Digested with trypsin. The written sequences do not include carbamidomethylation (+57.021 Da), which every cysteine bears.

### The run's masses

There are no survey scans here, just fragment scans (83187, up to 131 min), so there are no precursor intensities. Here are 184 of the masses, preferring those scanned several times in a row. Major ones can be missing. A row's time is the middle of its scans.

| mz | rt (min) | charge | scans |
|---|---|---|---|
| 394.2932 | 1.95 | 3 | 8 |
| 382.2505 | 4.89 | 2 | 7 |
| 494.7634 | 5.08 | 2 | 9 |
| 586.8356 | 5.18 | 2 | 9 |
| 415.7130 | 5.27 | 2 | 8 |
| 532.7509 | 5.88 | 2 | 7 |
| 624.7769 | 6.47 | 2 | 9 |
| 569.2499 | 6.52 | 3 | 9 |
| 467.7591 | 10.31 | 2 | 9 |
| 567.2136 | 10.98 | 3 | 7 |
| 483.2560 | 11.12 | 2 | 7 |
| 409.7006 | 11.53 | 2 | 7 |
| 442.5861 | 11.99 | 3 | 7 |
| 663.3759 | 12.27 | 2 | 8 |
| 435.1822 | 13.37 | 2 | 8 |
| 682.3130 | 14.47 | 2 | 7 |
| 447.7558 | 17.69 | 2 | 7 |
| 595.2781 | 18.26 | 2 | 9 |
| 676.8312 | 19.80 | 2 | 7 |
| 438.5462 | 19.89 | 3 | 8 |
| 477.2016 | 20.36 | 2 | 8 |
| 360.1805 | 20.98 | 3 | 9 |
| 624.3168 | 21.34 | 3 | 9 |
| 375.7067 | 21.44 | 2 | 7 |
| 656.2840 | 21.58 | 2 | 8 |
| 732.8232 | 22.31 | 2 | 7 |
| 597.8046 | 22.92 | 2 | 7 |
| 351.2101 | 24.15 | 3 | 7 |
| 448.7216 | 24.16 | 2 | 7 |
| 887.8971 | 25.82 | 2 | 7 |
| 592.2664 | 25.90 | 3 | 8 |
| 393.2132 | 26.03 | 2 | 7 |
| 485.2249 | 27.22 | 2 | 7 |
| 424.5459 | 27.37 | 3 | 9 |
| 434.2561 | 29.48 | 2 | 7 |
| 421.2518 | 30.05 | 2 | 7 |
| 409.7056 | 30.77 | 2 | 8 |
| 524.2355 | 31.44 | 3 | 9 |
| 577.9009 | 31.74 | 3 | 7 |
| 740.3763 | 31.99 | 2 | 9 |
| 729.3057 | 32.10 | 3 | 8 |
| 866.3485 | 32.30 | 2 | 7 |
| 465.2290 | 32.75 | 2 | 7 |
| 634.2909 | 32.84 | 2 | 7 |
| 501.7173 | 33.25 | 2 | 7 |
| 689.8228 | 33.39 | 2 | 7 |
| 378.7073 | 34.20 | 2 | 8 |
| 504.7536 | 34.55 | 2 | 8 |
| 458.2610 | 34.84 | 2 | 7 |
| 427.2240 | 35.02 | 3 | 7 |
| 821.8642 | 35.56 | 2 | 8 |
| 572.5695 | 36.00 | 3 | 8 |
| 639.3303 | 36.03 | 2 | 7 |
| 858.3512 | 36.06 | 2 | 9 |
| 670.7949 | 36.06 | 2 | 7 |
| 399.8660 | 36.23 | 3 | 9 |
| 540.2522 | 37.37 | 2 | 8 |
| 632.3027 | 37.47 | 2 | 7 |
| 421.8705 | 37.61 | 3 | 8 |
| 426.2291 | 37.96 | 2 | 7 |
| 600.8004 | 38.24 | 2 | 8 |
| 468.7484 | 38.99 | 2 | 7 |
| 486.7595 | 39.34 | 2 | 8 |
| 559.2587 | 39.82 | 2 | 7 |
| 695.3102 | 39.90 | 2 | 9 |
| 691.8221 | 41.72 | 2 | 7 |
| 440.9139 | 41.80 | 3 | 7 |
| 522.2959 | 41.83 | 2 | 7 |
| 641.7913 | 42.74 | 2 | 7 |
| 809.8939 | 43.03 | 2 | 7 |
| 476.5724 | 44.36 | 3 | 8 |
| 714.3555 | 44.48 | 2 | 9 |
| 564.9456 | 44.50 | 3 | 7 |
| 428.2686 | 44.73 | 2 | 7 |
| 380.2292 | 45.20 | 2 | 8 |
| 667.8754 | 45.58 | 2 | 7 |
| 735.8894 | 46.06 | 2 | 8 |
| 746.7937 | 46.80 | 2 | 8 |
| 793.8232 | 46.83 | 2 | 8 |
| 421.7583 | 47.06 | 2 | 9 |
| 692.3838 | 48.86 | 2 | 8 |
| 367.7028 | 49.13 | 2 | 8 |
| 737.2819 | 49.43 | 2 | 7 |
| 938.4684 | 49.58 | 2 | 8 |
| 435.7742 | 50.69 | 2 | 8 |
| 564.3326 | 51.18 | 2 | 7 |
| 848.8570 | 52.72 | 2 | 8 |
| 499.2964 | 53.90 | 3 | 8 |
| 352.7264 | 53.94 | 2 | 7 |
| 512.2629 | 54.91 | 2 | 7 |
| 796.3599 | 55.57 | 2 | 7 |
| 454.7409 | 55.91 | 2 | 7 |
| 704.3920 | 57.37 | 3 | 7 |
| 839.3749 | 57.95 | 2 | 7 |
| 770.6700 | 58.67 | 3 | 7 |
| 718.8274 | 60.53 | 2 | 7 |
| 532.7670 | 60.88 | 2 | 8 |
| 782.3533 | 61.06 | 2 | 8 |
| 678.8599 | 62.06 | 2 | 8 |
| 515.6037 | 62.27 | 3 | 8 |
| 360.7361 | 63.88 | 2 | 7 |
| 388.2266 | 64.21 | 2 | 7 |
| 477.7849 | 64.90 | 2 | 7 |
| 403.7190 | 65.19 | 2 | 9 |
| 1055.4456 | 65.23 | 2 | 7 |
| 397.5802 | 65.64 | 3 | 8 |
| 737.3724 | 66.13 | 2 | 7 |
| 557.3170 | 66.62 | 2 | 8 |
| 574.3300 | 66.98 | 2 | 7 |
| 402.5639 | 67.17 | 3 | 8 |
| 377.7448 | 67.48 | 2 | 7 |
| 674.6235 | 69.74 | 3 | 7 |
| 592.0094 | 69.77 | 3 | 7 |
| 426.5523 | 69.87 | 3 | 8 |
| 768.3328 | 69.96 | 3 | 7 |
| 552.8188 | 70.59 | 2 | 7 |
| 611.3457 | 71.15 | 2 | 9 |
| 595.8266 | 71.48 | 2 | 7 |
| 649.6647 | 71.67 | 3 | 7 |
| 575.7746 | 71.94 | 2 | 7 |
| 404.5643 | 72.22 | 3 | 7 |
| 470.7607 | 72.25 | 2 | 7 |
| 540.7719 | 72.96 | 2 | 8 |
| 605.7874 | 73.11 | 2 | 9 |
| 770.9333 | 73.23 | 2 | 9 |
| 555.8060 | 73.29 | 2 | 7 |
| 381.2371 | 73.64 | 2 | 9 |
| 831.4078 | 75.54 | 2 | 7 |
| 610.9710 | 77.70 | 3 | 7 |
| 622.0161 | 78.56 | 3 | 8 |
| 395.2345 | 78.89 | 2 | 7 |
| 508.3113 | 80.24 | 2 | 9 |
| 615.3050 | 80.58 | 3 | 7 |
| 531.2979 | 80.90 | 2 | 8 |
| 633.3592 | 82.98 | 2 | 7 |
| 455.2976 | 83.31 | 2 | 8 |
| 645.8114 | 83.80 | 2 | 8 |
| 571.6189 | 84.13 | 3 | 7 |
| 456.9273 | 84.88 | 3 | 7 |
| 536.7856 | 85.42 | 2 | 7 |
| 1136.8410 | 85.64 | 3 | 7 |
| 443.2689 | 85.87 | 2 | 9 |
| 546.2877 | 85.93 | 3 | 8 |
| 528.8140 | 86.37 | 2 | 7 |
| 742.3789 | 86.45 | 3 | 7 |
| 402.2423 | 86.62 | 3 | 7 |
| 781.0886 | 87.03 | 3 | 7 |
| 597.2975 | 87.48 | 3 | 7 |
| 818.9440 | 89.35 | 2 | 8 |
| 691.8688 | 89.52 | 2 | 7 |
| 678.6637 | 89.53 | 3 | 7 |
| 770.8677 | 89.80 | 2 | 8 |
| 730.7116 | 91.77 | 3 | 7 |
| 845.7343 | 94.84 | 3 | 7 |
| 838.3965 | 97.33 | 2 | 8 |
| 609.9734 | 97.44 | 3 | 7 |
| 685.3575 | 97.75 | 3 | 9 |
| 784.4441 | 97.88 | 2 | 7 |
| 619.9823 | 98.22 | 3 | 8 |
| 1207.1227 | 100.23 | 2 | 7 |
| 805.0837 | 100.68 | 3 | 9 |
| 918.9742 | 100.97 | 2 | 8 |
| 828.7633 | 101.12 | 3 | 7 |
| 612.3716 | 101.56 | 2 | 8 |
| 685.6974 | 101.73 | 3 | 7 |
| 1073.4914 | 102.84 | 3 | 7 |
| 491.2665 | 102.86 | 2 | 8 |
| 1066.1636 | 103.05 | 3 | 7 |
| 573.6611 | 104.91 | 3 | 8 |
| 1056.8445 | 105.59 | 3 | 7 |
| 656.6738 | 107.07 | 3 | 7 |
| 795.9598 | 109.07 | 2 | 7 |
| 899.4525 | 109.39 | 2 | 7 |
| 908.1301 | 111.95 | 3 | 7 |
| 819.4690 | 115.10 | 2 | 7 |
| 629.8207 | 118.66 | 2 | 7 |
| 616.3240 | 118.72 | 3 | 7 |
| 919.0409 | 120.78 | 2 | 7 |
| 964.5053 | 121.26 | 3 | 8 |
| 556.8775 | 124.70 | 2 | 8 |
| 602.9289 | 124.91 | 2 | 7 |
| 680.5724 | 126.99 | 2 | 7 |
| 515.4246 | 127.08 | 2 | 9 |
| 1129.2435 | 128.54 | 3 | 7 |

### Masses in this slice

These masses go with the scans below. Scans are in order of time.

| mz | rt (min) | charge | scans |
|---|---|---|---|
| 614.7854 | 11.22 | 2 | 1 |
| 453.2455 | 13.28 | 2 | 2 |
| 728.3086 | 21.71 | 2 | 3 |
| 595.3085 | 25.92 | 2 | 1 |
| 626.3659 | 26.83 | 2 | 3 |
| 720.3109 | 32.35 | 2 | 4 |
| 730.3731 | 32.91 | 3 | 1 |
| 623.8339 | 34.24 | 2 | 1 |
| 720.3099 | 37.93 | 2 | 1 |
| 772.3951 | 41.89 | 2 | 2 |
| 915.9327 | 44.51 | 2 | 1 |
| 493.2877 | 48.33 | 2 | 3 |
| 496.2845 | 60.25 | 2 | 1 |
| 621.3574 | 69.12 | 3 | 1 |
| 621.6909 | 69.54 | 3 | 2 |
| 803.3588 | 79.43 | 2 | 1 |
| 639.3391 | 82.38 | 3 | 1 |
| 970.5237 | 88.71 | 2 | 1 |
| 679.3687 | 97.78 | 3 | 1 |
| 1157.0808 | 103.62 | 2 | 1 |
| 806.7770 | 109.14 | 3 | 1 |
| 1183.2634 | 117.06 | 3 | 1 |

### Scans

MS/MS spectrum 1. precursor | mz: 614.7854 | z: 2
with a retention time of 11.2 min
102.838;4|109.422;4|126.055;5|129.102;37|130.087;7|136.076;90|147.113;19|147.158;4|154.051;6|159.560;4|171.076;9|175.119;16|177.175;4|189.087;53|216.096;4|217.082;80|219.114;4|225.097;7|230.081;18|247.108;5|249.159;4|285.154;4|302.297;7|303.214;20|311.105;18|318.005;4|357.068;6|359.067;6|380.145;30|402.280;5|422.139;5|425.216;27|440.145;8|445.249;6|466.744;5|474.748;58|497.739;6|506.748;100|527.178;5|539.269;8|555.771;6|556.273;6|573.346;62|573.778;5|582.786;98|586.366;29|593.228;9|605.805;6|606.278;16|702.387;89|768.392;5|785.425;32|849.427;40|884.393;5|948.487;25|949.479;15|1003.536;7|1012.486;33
Fragment annotation: y1-H2O = 129.102, y1-NH3 = 130.087, immonium Y = 136.076, y1 = 147.113, a2 = 189.087, b2 = 217.082, y2 = 303.214, YM[+15.9949] internal = 311.105, b3 = 380.145, y3 = 402.280, EYM[+15.9949]-H2O internal = 422.139, y7++ = 425.216, EYM[+15.9949] internal = 440.145, y8-CH4SO++ = 474.748, y8-H2O++ = 497.739, y8++ = 506.748, b4 = 527.178, y5 = 573.346, p-CH4SO++ = 582.786, y6 = 702.387, y7-CH4SO = 785.425, y7 = 849.427, y8-CH4SO = 948.487, y8 = 1012.486
Likeliest peptide: SEYM[+15.9949]EGNVRK (near certain)

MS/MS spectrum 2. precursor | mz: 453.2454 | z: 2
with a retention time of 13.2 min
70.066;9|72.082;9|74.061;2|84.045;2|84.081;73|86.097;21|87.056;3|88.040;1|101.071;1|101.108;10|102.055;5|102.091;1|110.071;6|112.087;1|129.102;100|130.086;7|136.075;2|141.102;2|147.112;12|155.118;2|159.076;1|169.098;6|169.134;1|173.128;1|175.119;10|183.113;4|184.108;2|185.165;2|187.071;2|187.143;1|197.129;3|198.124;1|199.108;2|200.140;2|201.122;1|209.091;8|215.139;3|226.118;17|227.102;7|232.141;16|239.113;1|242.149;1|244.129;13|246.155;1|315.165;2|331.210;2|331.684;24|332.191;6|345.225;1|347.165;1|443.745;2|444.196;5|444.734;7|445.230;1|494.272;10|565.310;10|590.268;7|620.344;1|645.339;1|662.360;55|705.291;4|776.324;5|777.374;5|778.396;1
Fragment annotation: immonium P = 70.066, immonium V = 72.082, immonium K-NH3 = 84.081, immonium D = 88.040, a1 = 101.108, immonium R-NH3 = 112.087, immonium Y = 136.075, y1 = 175.119, b2-H2O = 226.118, b2-NH3 = 227.102, y2 = 232.141, b2 = 244.129, y3 = 331.210, y6++ = 331.684, p-NH3++ = 444.734, y4 = 494.272, y5 = 565.310, y6-NH3 = 645.339, y6 = 662.360
Likeliest peptide: KDPAYVGR (near certain)

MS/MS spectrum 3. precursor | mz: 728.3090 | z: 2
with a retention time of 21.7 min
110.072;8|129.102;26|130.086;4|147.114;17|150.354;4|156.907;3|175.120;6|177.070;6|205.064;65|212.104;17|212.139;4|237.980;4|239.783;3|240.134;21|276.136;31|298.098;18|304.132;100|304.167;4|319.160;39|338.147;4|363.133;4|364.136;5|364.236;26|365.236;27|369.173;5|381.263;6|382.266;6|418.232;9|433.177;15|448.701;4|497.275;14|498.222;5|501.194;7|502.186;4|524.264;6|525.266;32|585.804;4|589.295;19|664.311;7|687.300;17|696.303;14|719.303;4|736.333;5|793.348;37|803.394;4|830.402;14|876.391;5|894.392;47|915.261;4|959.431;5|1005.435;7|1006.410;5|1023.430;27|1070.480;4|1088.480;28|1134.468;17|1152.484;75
Fragment annotation: y1-H2O = 129.102, y1-NH3 = 130.086, y1 = 147.114, a2 = 177.070, b2 = 205.064, b3-CH4SO = 240.134, a3 = 276.136, b3 = 304.132, y3 = 319.160, TGM[+15.9949]G internal = 363.133, y4 = 418.232, b4 = 433.177, b5-CH4SO = 498.222, y6 = 589.295, p-H2O++ = 719.303, y7 = 736.333, y8 = 793.348, y9-CH4SO = 830.402, y9-H2O = 876.391, y9 = 894.392, y10-H2O = 1005.435, y10-NH3 = 1006.410, y10 = 1023.430, y11-CH4SO = 1088.480, y11-H2O = 1134.468, y11 = 1152.484
Likeliest peptide: M[+15.9949]GVEETGM[+15.9949]GNVGDK (near certain)

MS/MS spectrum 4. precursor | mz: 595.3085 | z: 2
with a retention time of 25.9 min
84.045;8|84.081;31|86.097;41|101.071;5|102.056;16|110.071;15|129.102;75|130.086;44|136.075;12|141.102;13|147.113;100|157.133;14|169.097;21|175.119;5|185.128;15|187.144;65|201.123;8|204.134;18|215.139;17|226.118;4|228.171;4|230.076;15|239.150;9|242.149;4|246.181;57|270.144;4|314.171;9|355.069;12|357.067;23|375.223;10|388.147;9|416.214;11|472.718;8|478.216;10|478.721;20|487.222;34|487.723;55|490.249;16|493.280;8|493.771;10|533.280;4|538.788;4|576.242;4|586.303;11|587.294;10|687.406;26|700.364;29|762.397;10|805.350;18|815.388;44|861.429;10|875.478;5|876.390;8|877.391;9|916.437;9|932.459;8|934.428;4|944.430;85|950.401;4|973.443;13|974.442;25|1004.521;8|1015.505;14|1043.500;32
Fragment annotation: immonium E-H2O = 84.045, immonium K-NH3 = 84.081, immonium L/I = 86.097, immonium E = 102.056, y1-H2O = 129.102, y1-NH3 = 130.086, y1 = 147.113, LT-CO internal = 187.144, LT internal = 215.139, y2-H2O = 228.171, b2-NH3 = 239.150, y2 = 246.181, y3 = 375.223, b8++ = 472.718, y4 = 490.249, p-H2O++ = 586.303, b6 = 700.364, b7 = 815.388, a8 = 916.437, y8 = 934.428, b8 = 944.430, a9 = 1015.505, b9 = 1043.500
Likeliest peptide: VRDLTDDEVK (near certain)

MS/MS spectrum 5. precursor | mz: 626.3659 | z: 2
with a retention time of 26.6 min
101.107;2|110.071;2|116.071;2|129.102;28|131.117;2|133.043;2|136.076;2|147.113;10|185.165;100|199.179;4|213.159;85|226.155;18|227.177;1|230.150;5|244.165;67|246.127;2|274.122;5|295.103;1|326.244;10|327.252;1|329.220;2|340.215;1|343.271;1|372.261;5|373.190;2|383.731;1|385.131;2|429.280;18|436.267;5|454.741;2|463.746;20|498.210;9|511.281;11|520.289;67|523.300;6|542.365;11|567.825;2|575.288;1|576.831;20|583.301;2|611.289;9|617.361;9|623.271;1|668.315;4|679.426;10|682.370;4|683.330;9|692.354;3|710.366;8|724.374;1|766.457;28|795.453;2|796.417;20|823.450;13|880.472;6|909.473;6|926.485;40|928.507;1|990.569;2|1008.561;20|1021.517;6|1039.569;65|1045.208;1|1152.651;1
Fragment annotation: immonium K = 101.107, immonium H = 110.071, y1-H2O = 129.102, immonium C(cam) = 133.043, y1 = 147.113, a2 = 185.165, IL-CO internal = 199.179, b2 = 213.159, y2-H2O = 226.155, IL internal = 227.177, y2 = 244.165, LC-CO internal = 246.127, LC internal = 274.122, b3 = 326.244, y6++ = 340.215, y3 = 372.261, y7++ = 383.731, CSH internal = 385.131, y4 = 429.280, HLGK internal = 436.267, y8-H2O++ = 454.741, y8++ = 463.746, LCSH internal = 498.210, y9-H2O++ = 511.281, y9++ = 520.289, y5 = 542.365, y10-H2O++ = 567.825, y10++ = 576.831, p-H2O++ = 617.361, y6 = 679.426, a6 = 682.370, b6-H2O = 692.354, b6 = 710.366, y7 = 766.457, a7 = 795.453, b7 = 823.450, b8 = 880.472, y8 = 926.485, b9 = 1008.561, y9 = 1039.569, y10 = 1152.651
Likeliest peptide: VILCSHLGKPK (near certain)

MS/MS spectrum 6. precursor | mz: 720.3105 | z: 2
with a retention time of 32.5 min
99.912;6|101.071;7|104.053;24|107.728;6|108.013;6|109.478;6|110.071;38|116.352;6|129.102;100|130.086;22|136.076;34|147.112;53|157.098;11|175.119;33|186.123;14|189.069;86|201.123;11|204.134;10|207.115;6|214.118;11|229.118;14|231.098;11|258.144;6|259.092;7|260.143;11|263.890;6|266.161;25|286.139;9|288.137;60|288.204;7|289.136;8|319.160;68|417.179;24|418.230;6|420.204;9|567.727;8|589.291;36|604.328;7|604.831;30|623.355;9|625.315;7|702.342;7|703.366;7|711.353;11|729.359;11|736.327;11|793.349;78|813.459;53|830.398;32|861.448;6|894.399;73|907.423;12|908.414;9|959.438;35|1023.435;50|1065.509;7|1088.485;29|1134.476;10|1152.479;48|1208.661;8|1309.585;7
Against scan 3, this peptide measures about 16.00 Da lighter. Recurring here: scan 3's y3, y4, y6, y7, y8, y9, y10 and y11. Moved by the same mass: that scan's b2 to 189.069, b3 to 288.137, b4 to 417.179.
Fragment annotation: immonium M = 104.053, y1-H2O = 129.102, y1-NH3 = 130.086, y1 = 147.112, GV internal = 157.098, NV-CO internal = 186.123, b2 = 189.069, VE-CO internal = 201.123, NV internal = 214.118, VE internal = 229.118, ET internal = 231.098, EE internal = 259.092, a3 = 260.143, GVE internal = 286.139, b3 = 288.137, y3 = 319.160, b4 = 417.179, y4 = 418.230, y6 = 589.291, y7 = 736.327, y8 = 793.349, y9-CH4SO = 830.398, y9 = 894.399, y10-CH4SO = 959.438, y10 = 1023.435, y11-CH4SO = 1088.485, y11-H2O = 1134.476, y11 = 1152.479
Likeliest peptide: MGVEETGM[+15.9949]GNVGDK (near certain)

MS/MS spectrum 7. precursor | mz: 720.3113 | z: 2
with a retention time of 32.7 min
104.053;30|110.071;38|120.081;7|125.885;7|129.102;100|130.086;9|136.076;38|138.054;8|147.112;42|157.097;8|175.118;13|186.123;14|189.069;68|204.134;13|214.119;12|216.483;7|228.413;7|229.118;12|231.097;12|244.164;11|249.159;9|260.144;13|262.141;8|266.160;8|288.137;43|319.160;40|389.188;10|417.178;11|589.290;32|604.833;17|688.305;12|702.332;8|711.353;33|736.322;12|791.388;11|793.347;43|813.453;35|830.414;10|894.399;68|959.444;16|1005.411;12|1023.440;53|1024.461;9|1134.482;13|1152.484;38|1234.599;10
The same precursor as scan 6 and at about the same time. The peaks in common include scan 6's y1, y3, y6, y7, y8, y9, y10 and y11.
Fragment annotation: immonium M = 104.053, y1-H2O = 129.102, y1-NH3 = 130.086, y1 = 147.112, GV internal = 157.097, NV-CO internal = 186.123, b2 = 189.069, NV internal = 214.119, VE internal = 229.118, ET internal = 231.097, a3 = 260.144, y2 = 262.141, b3 = 288.137, y3 = 319.160, b4 = 417.178, y6 = 589.290, y7 = 736.322, y8 = 793.347, y9 = 894.399, y10-CH4SO = 959.444, y10 = 1023.440, y11-H2O = 1134.482, y11 = 1152.484
Likeliest peptide: MGVEETGM[+15.9949]GNVGDK (near certain)

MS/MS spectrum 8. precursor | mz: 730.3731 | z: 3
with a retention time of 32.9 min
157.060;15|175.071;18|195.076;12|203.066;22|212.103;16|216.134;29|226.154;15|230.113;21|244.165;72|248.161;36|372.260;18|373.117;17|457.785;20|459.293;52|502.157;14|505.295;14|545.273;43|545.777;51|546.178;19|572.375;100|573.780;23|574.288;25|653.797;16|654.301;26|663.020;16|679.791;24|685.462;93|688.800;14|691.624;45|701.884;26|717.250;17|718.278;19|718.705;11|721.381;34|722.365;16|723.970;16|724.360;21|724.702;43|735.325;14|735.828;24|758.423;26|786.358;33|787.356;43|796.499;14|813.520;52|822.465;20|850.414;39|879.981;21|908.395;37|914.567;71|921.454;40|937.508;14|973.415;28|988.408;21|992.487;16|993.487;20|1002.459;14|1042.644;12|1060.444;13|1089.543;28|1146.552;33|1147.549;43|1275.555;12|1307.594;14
Fragment annotation: a2 = 175.071, b2 = 203.066, SK internal = 216.134, y2-H2O = 226.154, QT internal = 230.113, y2 = 244.165, y3 = 372.260, y8++ = 457.785, y4 = 459.293, b5 = 546.178, y5 = 572.375, y18+++ = 663.020, b13-H2O++ = 679.791, y6 = 685.462, b13++ = 688.800, y13++ = 701.884, p-H2O+++ = 724.360, p-NH3+++ = 724.702, y14++ = 758.423, b7 = 787.356, y7-NH3 = 796.499, y7 = 813.520, y15++ = 822.465, y16++ = 879.981, y8 = 914.567, b9 = 973.415, b10 = 1060.444, b12 = 1275.555
Likeliest peptide: SDNNDKIGESSQTQIISKPK (near certain)
Probably co-isolated: NPCDETYCGPAAESEKETK, 3+, precursor 729.30. Ions: b2 = 212.103, y2 = 248.161, y4 = 505.295, b6 = 717.250, y7 = 850.414, y8 = 921.454, y9 = 992.487, y10 = 1089.543

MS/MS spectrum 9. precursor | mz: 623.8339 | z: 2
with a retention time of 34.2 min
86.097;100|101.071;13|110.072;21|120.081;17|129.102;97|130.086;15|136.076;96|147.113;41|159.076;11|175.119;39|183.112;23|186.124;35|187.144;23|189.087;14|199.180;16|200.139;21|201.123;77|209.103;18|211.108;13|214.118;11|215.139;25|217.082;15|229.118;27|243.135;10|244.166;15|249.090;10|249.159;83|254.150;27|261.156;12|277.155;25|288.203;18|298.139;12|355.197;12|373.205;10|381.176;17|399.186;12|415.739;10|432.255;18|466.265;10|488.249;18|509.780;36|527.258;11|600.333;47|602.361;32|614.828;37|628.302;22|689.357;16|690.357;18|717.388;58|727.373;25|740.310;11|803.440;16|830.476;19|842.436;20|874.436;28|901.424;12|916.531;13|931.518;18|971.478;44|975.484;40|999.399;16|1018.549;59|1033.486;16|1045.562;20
Fragment annotation: immonium L/I = 86.097, y1 = 175.119, a2 = 201.123, b2-H2O = 211.108, b2 = 229.118, b3-H2O = 298.139, b4-H2O = 399.186, y7++ = 415.739, y3 = 432.255, y8++ = 466.265, y9++ = 509.780, y5 = 602.361, p-H2O++ = 614.828, y6 = 717.388, y7 = 830.476, y8 = 931.518, y9 = 1018.549
Likeliest peptide: EVSTLDAVKER (near certain)

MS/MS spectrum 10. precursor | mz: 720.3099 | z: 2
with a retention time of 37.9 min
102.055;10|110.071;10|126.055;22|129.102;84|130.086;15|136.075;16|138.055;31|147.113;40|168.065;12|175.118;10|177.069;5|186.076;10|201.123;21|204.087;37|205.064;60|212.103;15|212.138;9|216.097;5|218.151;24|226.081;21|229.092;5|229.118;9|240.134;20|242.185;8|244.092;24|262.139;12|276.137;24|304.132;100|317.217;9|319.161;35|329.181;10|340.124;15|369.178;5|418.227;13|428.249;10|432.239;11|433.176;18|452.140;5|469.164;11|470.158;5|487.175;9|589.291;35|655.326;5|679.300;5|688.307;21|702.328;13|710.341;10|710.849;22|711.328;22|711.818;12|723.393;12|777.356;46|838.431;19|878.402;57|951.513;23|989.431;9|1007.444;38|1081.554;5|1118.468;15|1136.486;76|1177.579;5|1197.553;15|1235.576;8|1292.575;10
The same precursor as scan 6, but 5 min later. A modification may sit on another residue here, which would move the fragments between the two sites. The peaks in common include that scan's y1, y3, y4 and y6.
Fragment annotation: immonium E = 102.055, y1-H2O = 129.102, y1-NH3 = 130.086, y1 = 147.113, a2 = 177.069, VE-CO internal = 201.123, b2 = 205.064, VE internal = 229.118, b3-CH4SO = 240.134, y2 = 262.139, a3 = 276.137, b3 = 304.132, y3 = 319.161, b4-CH4SO = 369.178, y4 = 418.227, b4 = 433.176, y6 = 589.291, p-CH4SO++ = 688.307, y7-H2O = 702.328, y8 = 777.356, y9 = 878.402, y10-H2O = 989.431, y10 = 1007.444, y11-H2O = 1118.468, y11 = 1136.486, y13 = 1292.575
Likeliest peptide: M[+15.9949]GVEETGMGNVGDK (near certain)
Probably co-isolated: ENNEIDYKDVAK, 2+, precursor 719.35. Ions: y2 = 218.151, b2 = 244.092, y3 = 317.217, b4 = 487.175, y7 = 838.431, y8 = 951.513

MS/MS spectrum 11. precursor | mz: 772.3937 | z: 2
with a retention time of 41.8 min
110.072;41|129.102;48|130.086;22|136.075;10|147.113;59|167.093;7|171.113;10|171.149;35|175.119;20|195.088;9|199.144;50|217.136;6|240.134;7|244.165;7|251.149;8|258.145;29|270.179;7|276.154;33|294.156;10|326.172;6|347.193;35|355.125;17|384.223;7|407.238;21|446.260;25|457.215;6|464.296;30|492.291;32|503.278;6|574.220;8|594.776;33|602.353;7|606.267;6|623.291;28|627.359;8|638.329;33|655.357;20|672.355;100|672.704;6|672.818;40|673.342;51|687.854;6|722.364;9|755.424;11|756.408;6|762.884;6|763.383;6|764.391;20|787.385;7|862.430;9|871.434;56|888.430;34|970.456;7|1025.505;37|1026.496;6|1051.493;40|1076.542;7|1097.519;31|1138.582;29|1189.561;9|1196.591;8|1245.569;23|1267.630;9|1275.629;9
Fragment annotation: immonium H = 110.072, y1-H2O = 129.102, y1-NH3 = 130.086, immonium Y = 136.075, y1 = 147.113, GH-CO internal = 167.093, VA internal = 171.113, a2 = 171.149, GH internal = 195.088, b2 = 199.144, y2-H2O = 258.145, y2 = 276.154, VGH internal = 294.156, PEV internal = 326.172, y3 = 347.193, y4 = 446.260, a5 = 464.296, b5 = 492.291, y10++ = 594.776, y11++ = 623.291, a6 = 627.359, b6 = 655.357, y6 = 672.355, y12++ = 672.818, y13++ = 722.364, b7 = 756.408, p-H2O++ = 762.884, p-NH3++ = 763.383, y7 = 787.385, b8 = 871.434, y8 = 888.430, y9 = 1051.493, b10 = 1097.519, b11 = 1196.591, y11 = 1245.569, b12 = 1267.630
Likeliest peptide: VVVGHYTDPEVAEK via the M+1 peak (near certain)

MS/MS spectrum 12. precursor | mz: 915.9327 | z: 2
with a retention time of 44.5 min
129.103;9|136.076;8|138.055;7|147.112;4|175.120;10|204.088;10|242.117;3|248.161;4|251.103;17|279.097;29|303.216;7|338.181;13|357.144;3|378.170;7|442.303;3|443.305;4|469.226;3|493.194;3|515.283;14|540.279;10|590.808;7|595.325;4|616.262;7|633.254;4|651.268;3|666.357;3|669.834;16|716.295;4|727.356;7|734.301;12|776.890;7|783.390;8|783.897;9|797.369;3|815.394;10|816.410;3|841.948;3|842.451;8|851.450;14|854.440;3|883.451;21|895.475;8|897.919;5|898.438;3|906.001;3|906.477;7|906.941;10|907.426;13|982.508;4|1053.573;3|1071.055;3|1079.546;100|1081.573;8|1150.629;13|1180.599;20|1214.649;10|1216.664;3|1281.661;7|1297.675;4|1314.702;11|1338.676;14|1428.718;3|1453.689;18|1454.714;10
Fragment annotation: immonium Y = 136.076, y1 = 175.120, PSG internal = 242.117, a2 = 251.103, b2 = 279.097, y2 = 303.216, b3 = 378.170, b4 = 493.194, y10++ = 540.279, y11++ = 590.808, y4 = 595.325, b6-H2O = 633.254, b6 = 651.268, y5 = 666.357, y13++ = 669.834, y14++ = 727.356, b7-H2O = 734.301, y15++ = 776.890, y8 = 895.475, p-H2O++ = 906.941, p-NH3++ = 907.426, y9 = 982.508, y10 = 1079.546, y11 = 1180.599, y12 = 1281.661, y13 = 1338.676, y14 = 1453.689
Likeliest peptide: DYVDGTTPSGTAAYEKR (near certain)

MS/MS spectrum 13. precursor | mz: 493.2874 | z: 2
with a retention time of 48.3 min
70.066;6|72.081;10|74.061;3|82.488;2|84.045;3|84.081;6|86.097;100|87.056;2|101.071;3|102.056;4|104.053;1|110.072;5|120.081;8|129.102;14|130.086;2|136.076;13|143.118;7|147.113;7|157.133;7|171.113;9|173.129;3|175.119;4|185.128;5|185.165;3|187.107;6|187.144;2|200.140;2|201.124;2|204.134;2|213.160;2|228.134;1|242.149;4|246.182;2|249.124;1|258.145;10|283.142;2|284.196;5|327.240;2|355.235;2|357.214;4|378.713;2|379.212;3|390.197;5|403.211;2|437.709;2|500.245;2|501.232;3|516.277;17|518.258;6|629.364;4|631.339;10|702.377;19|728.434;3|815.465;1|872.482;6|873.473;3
Fragment annotation: immonium K-NH3 = 84.081, immonium L/I = 86.097, immonium N = 87.056, y1-H2O = 129.102, y1-NH3 = 130.086, a2 = 143.118, y1 = 147.113, IA-CO internal = 157.133, b2 = 171.113, IA internal = 185.128, GIA internal = 242.149, b3 = 284.196, a4 = 327.240, b4 = 355.235, y5-H2O = 500.245, y5-NH3 = 501.232, y5 = 518.258, y6 = 631.339, y7 = 702.377, y8 = 815.465, y9 = 872.482
Likeliest peptide: IGIAIDAANK (very likely)

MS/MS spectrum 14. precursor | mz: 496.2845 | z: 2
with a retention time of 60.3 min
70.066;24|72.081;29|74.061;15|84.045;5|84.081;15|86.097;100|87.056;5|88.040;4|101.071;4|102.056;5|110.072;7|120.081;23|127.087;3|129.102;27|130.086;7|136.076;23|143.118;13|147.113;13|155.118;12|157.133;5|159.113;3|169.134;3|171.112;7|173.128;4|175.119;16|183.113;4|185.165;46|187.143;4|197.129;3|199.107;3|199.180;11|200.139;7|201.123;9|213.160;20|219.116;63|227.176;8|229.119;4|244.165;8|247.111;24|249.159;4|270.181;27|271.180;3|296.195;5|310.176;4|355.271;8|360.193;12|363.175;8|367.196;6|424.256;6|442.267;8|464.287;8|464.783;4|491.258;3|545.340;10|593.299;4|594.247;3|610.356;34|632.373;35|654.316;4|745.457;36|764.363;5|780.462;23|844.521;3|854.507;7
Fragment annotation: immonium V = 72.081, immonium L/I = 86.097, y1 = 175.119, b2-CH4SO = 183.113, a2 = 219.116, b2 = 247.111, y2-NH3 = 271.180, b3-CH4SO = 296.195, b3 = 360.193, p-CH4SO++ = 464.287, y5 = 545.340, y6 = 632.373, y7 = 745.457, y8 = 844.521
Likeliest peptide: M[+15.9949]VISGSLLR (near certain)

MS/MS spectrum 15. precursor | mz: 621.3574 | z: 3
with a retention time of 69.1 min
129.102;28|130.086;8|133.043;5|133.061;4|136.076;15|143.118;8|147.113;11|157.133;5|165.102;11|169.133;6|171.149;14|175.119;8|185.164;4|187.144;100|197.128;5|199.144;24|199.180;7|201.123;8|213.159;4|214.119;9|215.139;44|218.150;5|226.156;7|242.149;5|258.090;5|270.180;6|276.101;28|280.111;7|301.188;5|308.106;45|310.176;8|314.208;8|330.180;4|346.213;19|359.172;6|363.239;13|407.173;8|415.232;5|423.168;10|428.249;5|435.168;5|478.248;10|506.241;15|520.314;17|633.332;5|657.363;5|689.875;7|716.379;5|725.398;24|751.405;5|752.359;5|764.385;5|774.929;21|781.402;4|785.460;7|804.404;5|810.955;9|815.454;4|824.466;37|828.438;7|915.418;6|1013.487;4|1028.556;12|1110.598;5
Fragment annotation: y1-H2O = 129.102, y1-NH3 = 130.086, immonium Y = 136.076, y1 = 147.113, VV-CO internal = 171.149, IV-CO internal = 185.164, a2 = 187.144, b2-H2O = 197.128, VV internal = 199.144, IV internal = 213.159, b2 = 215.139, VVA internal = 270.180, y2 = 310.176, b3 = 314.208, y4 = 520.314, y10++ = 633.332, y5 = 657.363, y11++ = 689.875, y12-H2O++ = 716.379, y12++ = 725.398, y13++ = 774.929, y6 = 785.460, y14-H2O++ = 815.454, y14++ = 824.466
Likeliest peptide: TIVVAIEDHVKHPLYK (near certain)

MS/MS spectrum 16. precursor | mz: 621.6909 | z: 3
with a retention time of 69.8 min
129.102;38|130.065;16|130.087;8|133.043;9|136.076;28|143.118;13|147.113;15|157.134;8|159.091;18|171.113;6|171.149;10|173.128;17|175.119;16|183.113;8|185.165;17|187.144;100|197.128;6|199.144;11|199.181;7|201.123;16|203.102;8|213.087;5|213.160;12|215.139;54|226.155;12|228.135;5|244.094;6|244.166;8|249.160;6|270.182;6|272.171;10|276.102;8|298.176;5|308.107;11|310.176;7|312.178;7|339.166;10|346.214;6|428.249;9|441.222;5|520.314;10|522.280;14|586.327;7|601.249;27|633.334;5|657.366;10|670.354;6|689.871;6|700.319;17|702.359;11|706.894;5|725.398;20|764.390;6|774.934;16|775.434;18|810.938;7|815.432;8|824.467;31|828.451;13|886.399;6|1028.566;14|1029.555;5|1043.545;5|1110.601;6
Fragment annotation: y1-H2O = 129.102, y1-NH3 = 130.087, immonium Y = 136.076, y1 = 147.113, a2 = 187.144, b2-H2O = 197.128, b2 = 215.139, VVA internal = 270.182, y2 = 310.176, y4 = 520.314, y10++ = 633.334, y5 = 657.366, y11++ = 689.871, y12++ = 725.398, y13++ = 774.934, y13++ iso1 = 775.434, y14++ = 824.467
Likeliest peptide: TIVVAIEDHVKHPLYK via the M+1 peak (near certain)

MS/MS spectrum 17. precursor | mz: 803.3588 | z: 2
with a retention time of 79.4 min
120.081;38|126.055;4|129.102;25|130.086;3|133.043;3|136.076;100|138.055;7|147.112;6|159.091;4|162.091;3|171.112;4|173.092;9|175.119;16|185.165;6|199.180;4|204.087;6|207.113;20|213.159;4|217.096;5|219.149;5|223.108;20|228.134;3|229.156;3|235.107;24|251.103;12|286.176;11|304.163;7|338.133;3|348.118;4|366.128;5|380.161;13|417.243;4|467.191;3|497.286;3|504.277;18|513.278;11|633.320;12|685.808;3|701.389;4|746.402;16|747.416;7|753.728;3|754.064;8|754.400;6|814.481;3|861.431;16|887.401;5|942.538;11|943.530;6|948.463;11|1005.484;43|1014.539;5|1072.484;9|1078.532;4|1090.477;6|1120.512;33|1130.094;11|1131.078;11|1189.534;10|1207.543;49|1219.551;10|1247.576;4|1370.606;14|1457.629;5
Fragment annotation: immonium F = 120.081, immonium Y = 136.076, y1 = 175.119, a2 = 207.113, b2-H2O = 217.096, SY-CO internal = 223.108, b2 = 235.107, SY internal = 251.103, y2 = 304.163, SYS internal = 338.133, YSD-H2O internal = 348.118, YSD internal = 366.128, b3-H2O = 380.161, y3 = 417.243, b4-H2O = 467.191, y4 = 504.277, y5 = 633.320, y12++ = 685.808, y6 = 746.402, y7 = 861.431, y8 = 948.463, y9 = 1005.484, y10 = 1120.512, y11-H2O = 1189.534, y11 = 1207.543, y12 = 1370.606, y13 = 1457.629
Likeliest peptide: FSYSDGSDLESIER via the M+1 peak (near certain)

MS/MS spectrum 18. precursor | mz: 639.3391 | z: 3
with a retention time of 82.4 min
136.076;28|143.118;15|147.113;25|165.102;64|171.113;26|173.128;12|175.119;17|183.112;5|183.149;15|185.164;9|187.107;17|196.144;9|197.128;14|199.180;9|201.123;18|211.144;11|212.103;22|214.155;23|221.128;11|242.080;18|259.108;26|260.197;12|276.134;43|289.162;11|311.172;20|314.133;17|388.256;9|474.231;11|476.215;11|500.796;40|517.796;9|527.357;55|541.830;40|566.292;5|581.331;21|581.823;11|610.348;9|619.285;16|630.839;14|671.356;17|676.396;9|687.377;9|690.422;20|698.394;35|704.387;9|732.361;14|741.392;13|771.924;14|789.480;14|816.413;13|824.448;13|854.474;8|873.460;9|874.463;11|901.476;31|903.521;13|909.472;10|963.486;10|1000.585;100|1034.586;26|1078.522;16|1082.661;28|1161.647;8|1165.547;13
Fragment annotation: y1 = 175.119, a2 = 187.107, y2 = 289.162, b4 = 476.215, y10++ = 566.292, y5 = 619.285, y12++ = 671.356, y6 = 732.361
Likeliest peptide: VDFNVPIKDGVITNDNR (very likely)

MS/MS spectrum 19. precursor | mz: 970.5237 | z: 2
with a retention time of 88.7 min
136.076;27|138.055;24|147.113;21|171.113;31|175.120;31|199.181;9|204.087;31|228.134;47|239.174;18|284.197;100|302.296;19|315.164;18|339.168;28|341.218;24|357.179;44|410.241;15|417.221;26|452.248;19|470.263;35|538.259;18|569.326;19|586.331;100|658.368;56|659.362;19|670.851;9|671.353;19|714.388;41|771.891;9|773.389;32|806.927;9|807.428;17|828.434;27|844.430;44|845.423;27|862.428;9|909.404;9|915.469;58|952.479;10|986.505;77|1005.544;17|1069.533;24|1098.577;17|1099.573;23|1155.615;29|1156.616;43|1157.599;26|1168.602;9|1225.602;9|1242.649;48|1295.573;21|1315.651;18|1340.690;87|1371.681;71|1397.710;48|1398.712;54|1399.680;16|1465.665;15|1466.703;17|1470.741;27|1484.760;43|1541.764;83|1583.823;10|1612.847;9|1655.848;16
Fragment annotation: b2 = 171.113, y1 = 175.120, LN internal = 228.134, b3 = 284.197, IGSG internal = 315.164, DQL internal = 357.179, y3 = 417.221, y5 = 658.368, y13++ = 670.851, y13++ iso1 = 671.353, y6 = 773.389, y7 = 844.430, y8 = 915.469, y9 = 986.505, y10 = 1099.573, y11 = 1156.616, y13 = 1340.690, y14 = 1397.710, y14 iso1 = 1398.712, y15 = 1484.760, y16 = 1541.764
Likeliest peptide: VAIIGSGPSGLAAADQLNQR via the M+2 peak (near certain)

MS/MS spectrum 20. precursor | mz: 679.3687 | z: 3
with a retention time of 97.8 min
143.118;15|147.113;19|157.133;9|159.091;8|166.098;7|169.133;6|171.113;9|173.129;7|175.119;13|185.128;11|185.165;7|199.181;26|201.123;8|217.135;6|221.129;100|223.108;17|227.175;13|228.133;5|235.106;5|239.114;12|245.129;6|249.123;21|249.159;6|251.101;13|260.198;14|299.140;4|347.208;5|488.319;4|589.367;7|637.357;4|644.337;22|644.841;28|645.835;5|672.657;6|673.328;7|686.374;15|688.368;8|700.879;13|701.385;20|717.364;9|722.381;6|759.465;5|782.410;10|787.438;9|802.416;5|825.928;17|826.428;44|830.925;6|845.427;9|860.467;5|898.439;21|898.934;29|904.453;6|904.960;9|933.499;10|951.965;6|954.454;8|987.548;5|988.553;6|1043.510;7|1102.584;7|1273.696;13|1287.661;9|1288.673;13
Fragment annotation: y1 = 147.113, b2 = 228.133, y2 = 260.198, y13++ = 717.364, y12 = 1273.696
Likeliest peptide: NILFICGGAFPDLENIIK via the M+2 peak (toss-up)

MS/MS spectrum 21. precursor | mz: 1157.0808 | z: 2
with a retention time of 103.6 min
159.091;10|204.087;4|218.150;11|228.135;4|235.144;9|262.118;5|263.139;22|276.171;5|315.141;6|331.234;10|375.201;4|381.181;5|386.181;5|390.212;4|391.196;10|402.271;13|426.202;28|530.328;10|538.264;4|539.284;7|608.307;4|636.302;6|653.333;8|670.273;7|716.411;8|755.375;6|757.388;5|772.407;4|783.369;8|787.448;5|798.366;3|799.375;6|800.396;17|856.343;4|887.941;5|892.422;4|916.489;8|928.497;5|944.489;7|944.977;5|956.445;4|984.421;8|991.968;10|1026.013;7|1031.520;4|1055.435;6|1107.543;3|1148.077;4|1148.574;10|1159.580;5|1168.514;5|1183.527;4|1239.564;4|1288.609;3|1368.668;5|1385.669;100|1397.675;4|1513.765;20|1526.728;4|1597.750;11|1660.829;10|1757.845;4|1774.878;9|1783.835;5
Fragment annotation: none
Likeliest peptide: unidentified

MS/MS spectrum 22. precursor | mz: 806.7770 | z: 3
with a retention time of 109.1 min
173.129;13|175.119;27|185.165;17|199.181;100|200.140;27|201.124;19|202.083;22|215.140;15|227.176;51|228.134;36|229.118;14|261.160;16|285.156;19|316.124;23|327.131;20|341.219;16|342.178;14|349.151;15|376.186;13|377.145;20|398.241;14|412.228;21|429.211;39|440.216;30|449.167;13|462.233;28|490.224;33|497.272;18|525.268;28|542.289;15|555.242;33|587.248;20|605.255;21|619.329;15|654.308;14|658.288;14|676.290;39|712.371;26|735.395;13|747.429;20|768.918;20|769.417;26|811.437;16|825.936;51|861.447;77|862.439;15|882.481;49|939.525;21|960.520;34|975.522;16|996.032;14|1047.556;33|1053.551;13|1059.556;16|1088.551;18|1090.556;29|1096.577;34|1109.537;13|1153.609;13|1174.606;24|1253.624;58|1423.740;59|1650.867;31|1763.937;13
Fragment annotation: a2 = 199.181, b2 = 227.176, NLG internal = 285.156, SNN internal = 316.124, NLI internal = 341.219, NNL internal = 342.178, INLG internal = 398.241, LSNN internal = 429.211, b5-NH3 = 525.268, b5 = 542.289, y5 = 619.329, y12++ = 712.371, y6 = 747.429, y13++ = 768.918, y13++ iso1 = 769.417, y14++ = 825.936, y15++ = 882.481, y8 = 975.522, y17++ = 996.032, y9 = 1090.556, y19++ = 1096.577, y10 = 1253.624, y12 = 1423.740, y14 = 1650.867, y15 = 1763.937
Likeliest peptide: LLSNNLINLGIYDEVKETLEK (near certain)

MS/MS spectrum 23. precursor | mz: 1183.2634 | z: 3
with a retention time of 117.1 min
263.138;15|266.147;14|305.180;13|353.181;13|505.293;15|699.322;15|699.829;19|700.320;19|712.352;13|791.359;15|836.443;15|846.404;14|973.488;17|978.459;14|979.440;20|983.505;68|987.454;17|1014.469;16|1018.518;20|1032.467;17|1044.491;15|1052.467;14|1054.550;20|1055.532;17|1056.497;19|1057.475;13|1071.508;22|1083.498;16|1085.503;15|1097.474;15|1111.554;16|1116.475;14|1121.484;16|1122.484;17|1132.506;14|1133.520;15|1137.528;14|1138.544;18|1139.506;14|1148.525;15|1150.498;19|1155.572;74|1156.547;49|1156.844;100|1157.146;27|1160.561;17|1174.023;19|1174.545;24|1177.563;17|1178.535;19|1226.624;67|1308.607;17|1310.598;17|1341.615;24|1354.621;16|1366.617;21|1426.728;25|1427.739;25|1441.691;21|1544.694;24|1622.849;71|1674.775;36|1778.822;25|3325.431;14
Fragment annotation: none
Likeliest peptide: none found

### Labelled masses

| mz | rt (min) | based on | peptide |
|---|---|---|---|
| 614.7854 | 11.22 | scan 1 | SEYM[+15.9949]EGNVRK |
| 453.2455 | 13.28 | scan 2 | KDPAYVGR |
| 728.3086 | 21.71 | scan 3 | M[+15.9949]GVEETGM[+15.9949]GNVGDK |
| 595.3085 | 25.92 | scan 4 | VRDLTDDEVK |
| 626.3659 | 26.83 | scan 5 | VILCSHLGKPK |
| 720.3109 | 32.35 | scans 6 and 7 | MGVEETGM[+15.9949]GNVGDK |
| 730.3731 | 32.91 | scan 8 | SDNNDKIGESSQTQIISKPK |
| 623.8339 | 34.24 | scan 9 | EVSTLDAVKER |
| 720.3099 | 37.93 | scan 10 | M[+15.9949]GVEETGMGNVGDK |
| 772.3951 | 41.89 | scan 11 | VVVGHYTDPEVAEK via the M+1 peak |
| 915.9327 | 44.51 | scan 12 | DYVDGTTPSGTAAYEKR |
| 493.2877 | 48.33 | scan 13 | IGIAIDAANK |
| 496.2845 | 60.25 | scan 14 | M[+15.9949]VISGSLLR |
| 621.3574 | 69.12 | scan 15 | TIVVAIEDHVKHPLYK |
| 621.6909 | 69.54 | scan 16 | TIVVAIEDHVKHPLYK via the M+1 peak |
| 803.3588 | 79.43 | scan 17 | FSYSDGSDLESIER via the M+1 peak |
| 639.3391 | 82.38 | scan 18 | VDFNVPIKDGVITNDNR |
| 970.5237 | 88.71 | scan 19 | VAIIGSGPSGLAAADQLNQR via the M+2 peak |
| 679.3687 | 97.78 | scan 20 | NILFICGGAFPDLENIIK via the M+2 peak (uncertain) |
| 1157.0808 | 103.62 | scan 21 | no label |
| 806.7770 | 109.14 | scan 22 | LLSNNLINLGIYDEVKETLEK |
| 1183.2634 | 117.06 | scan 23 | no label |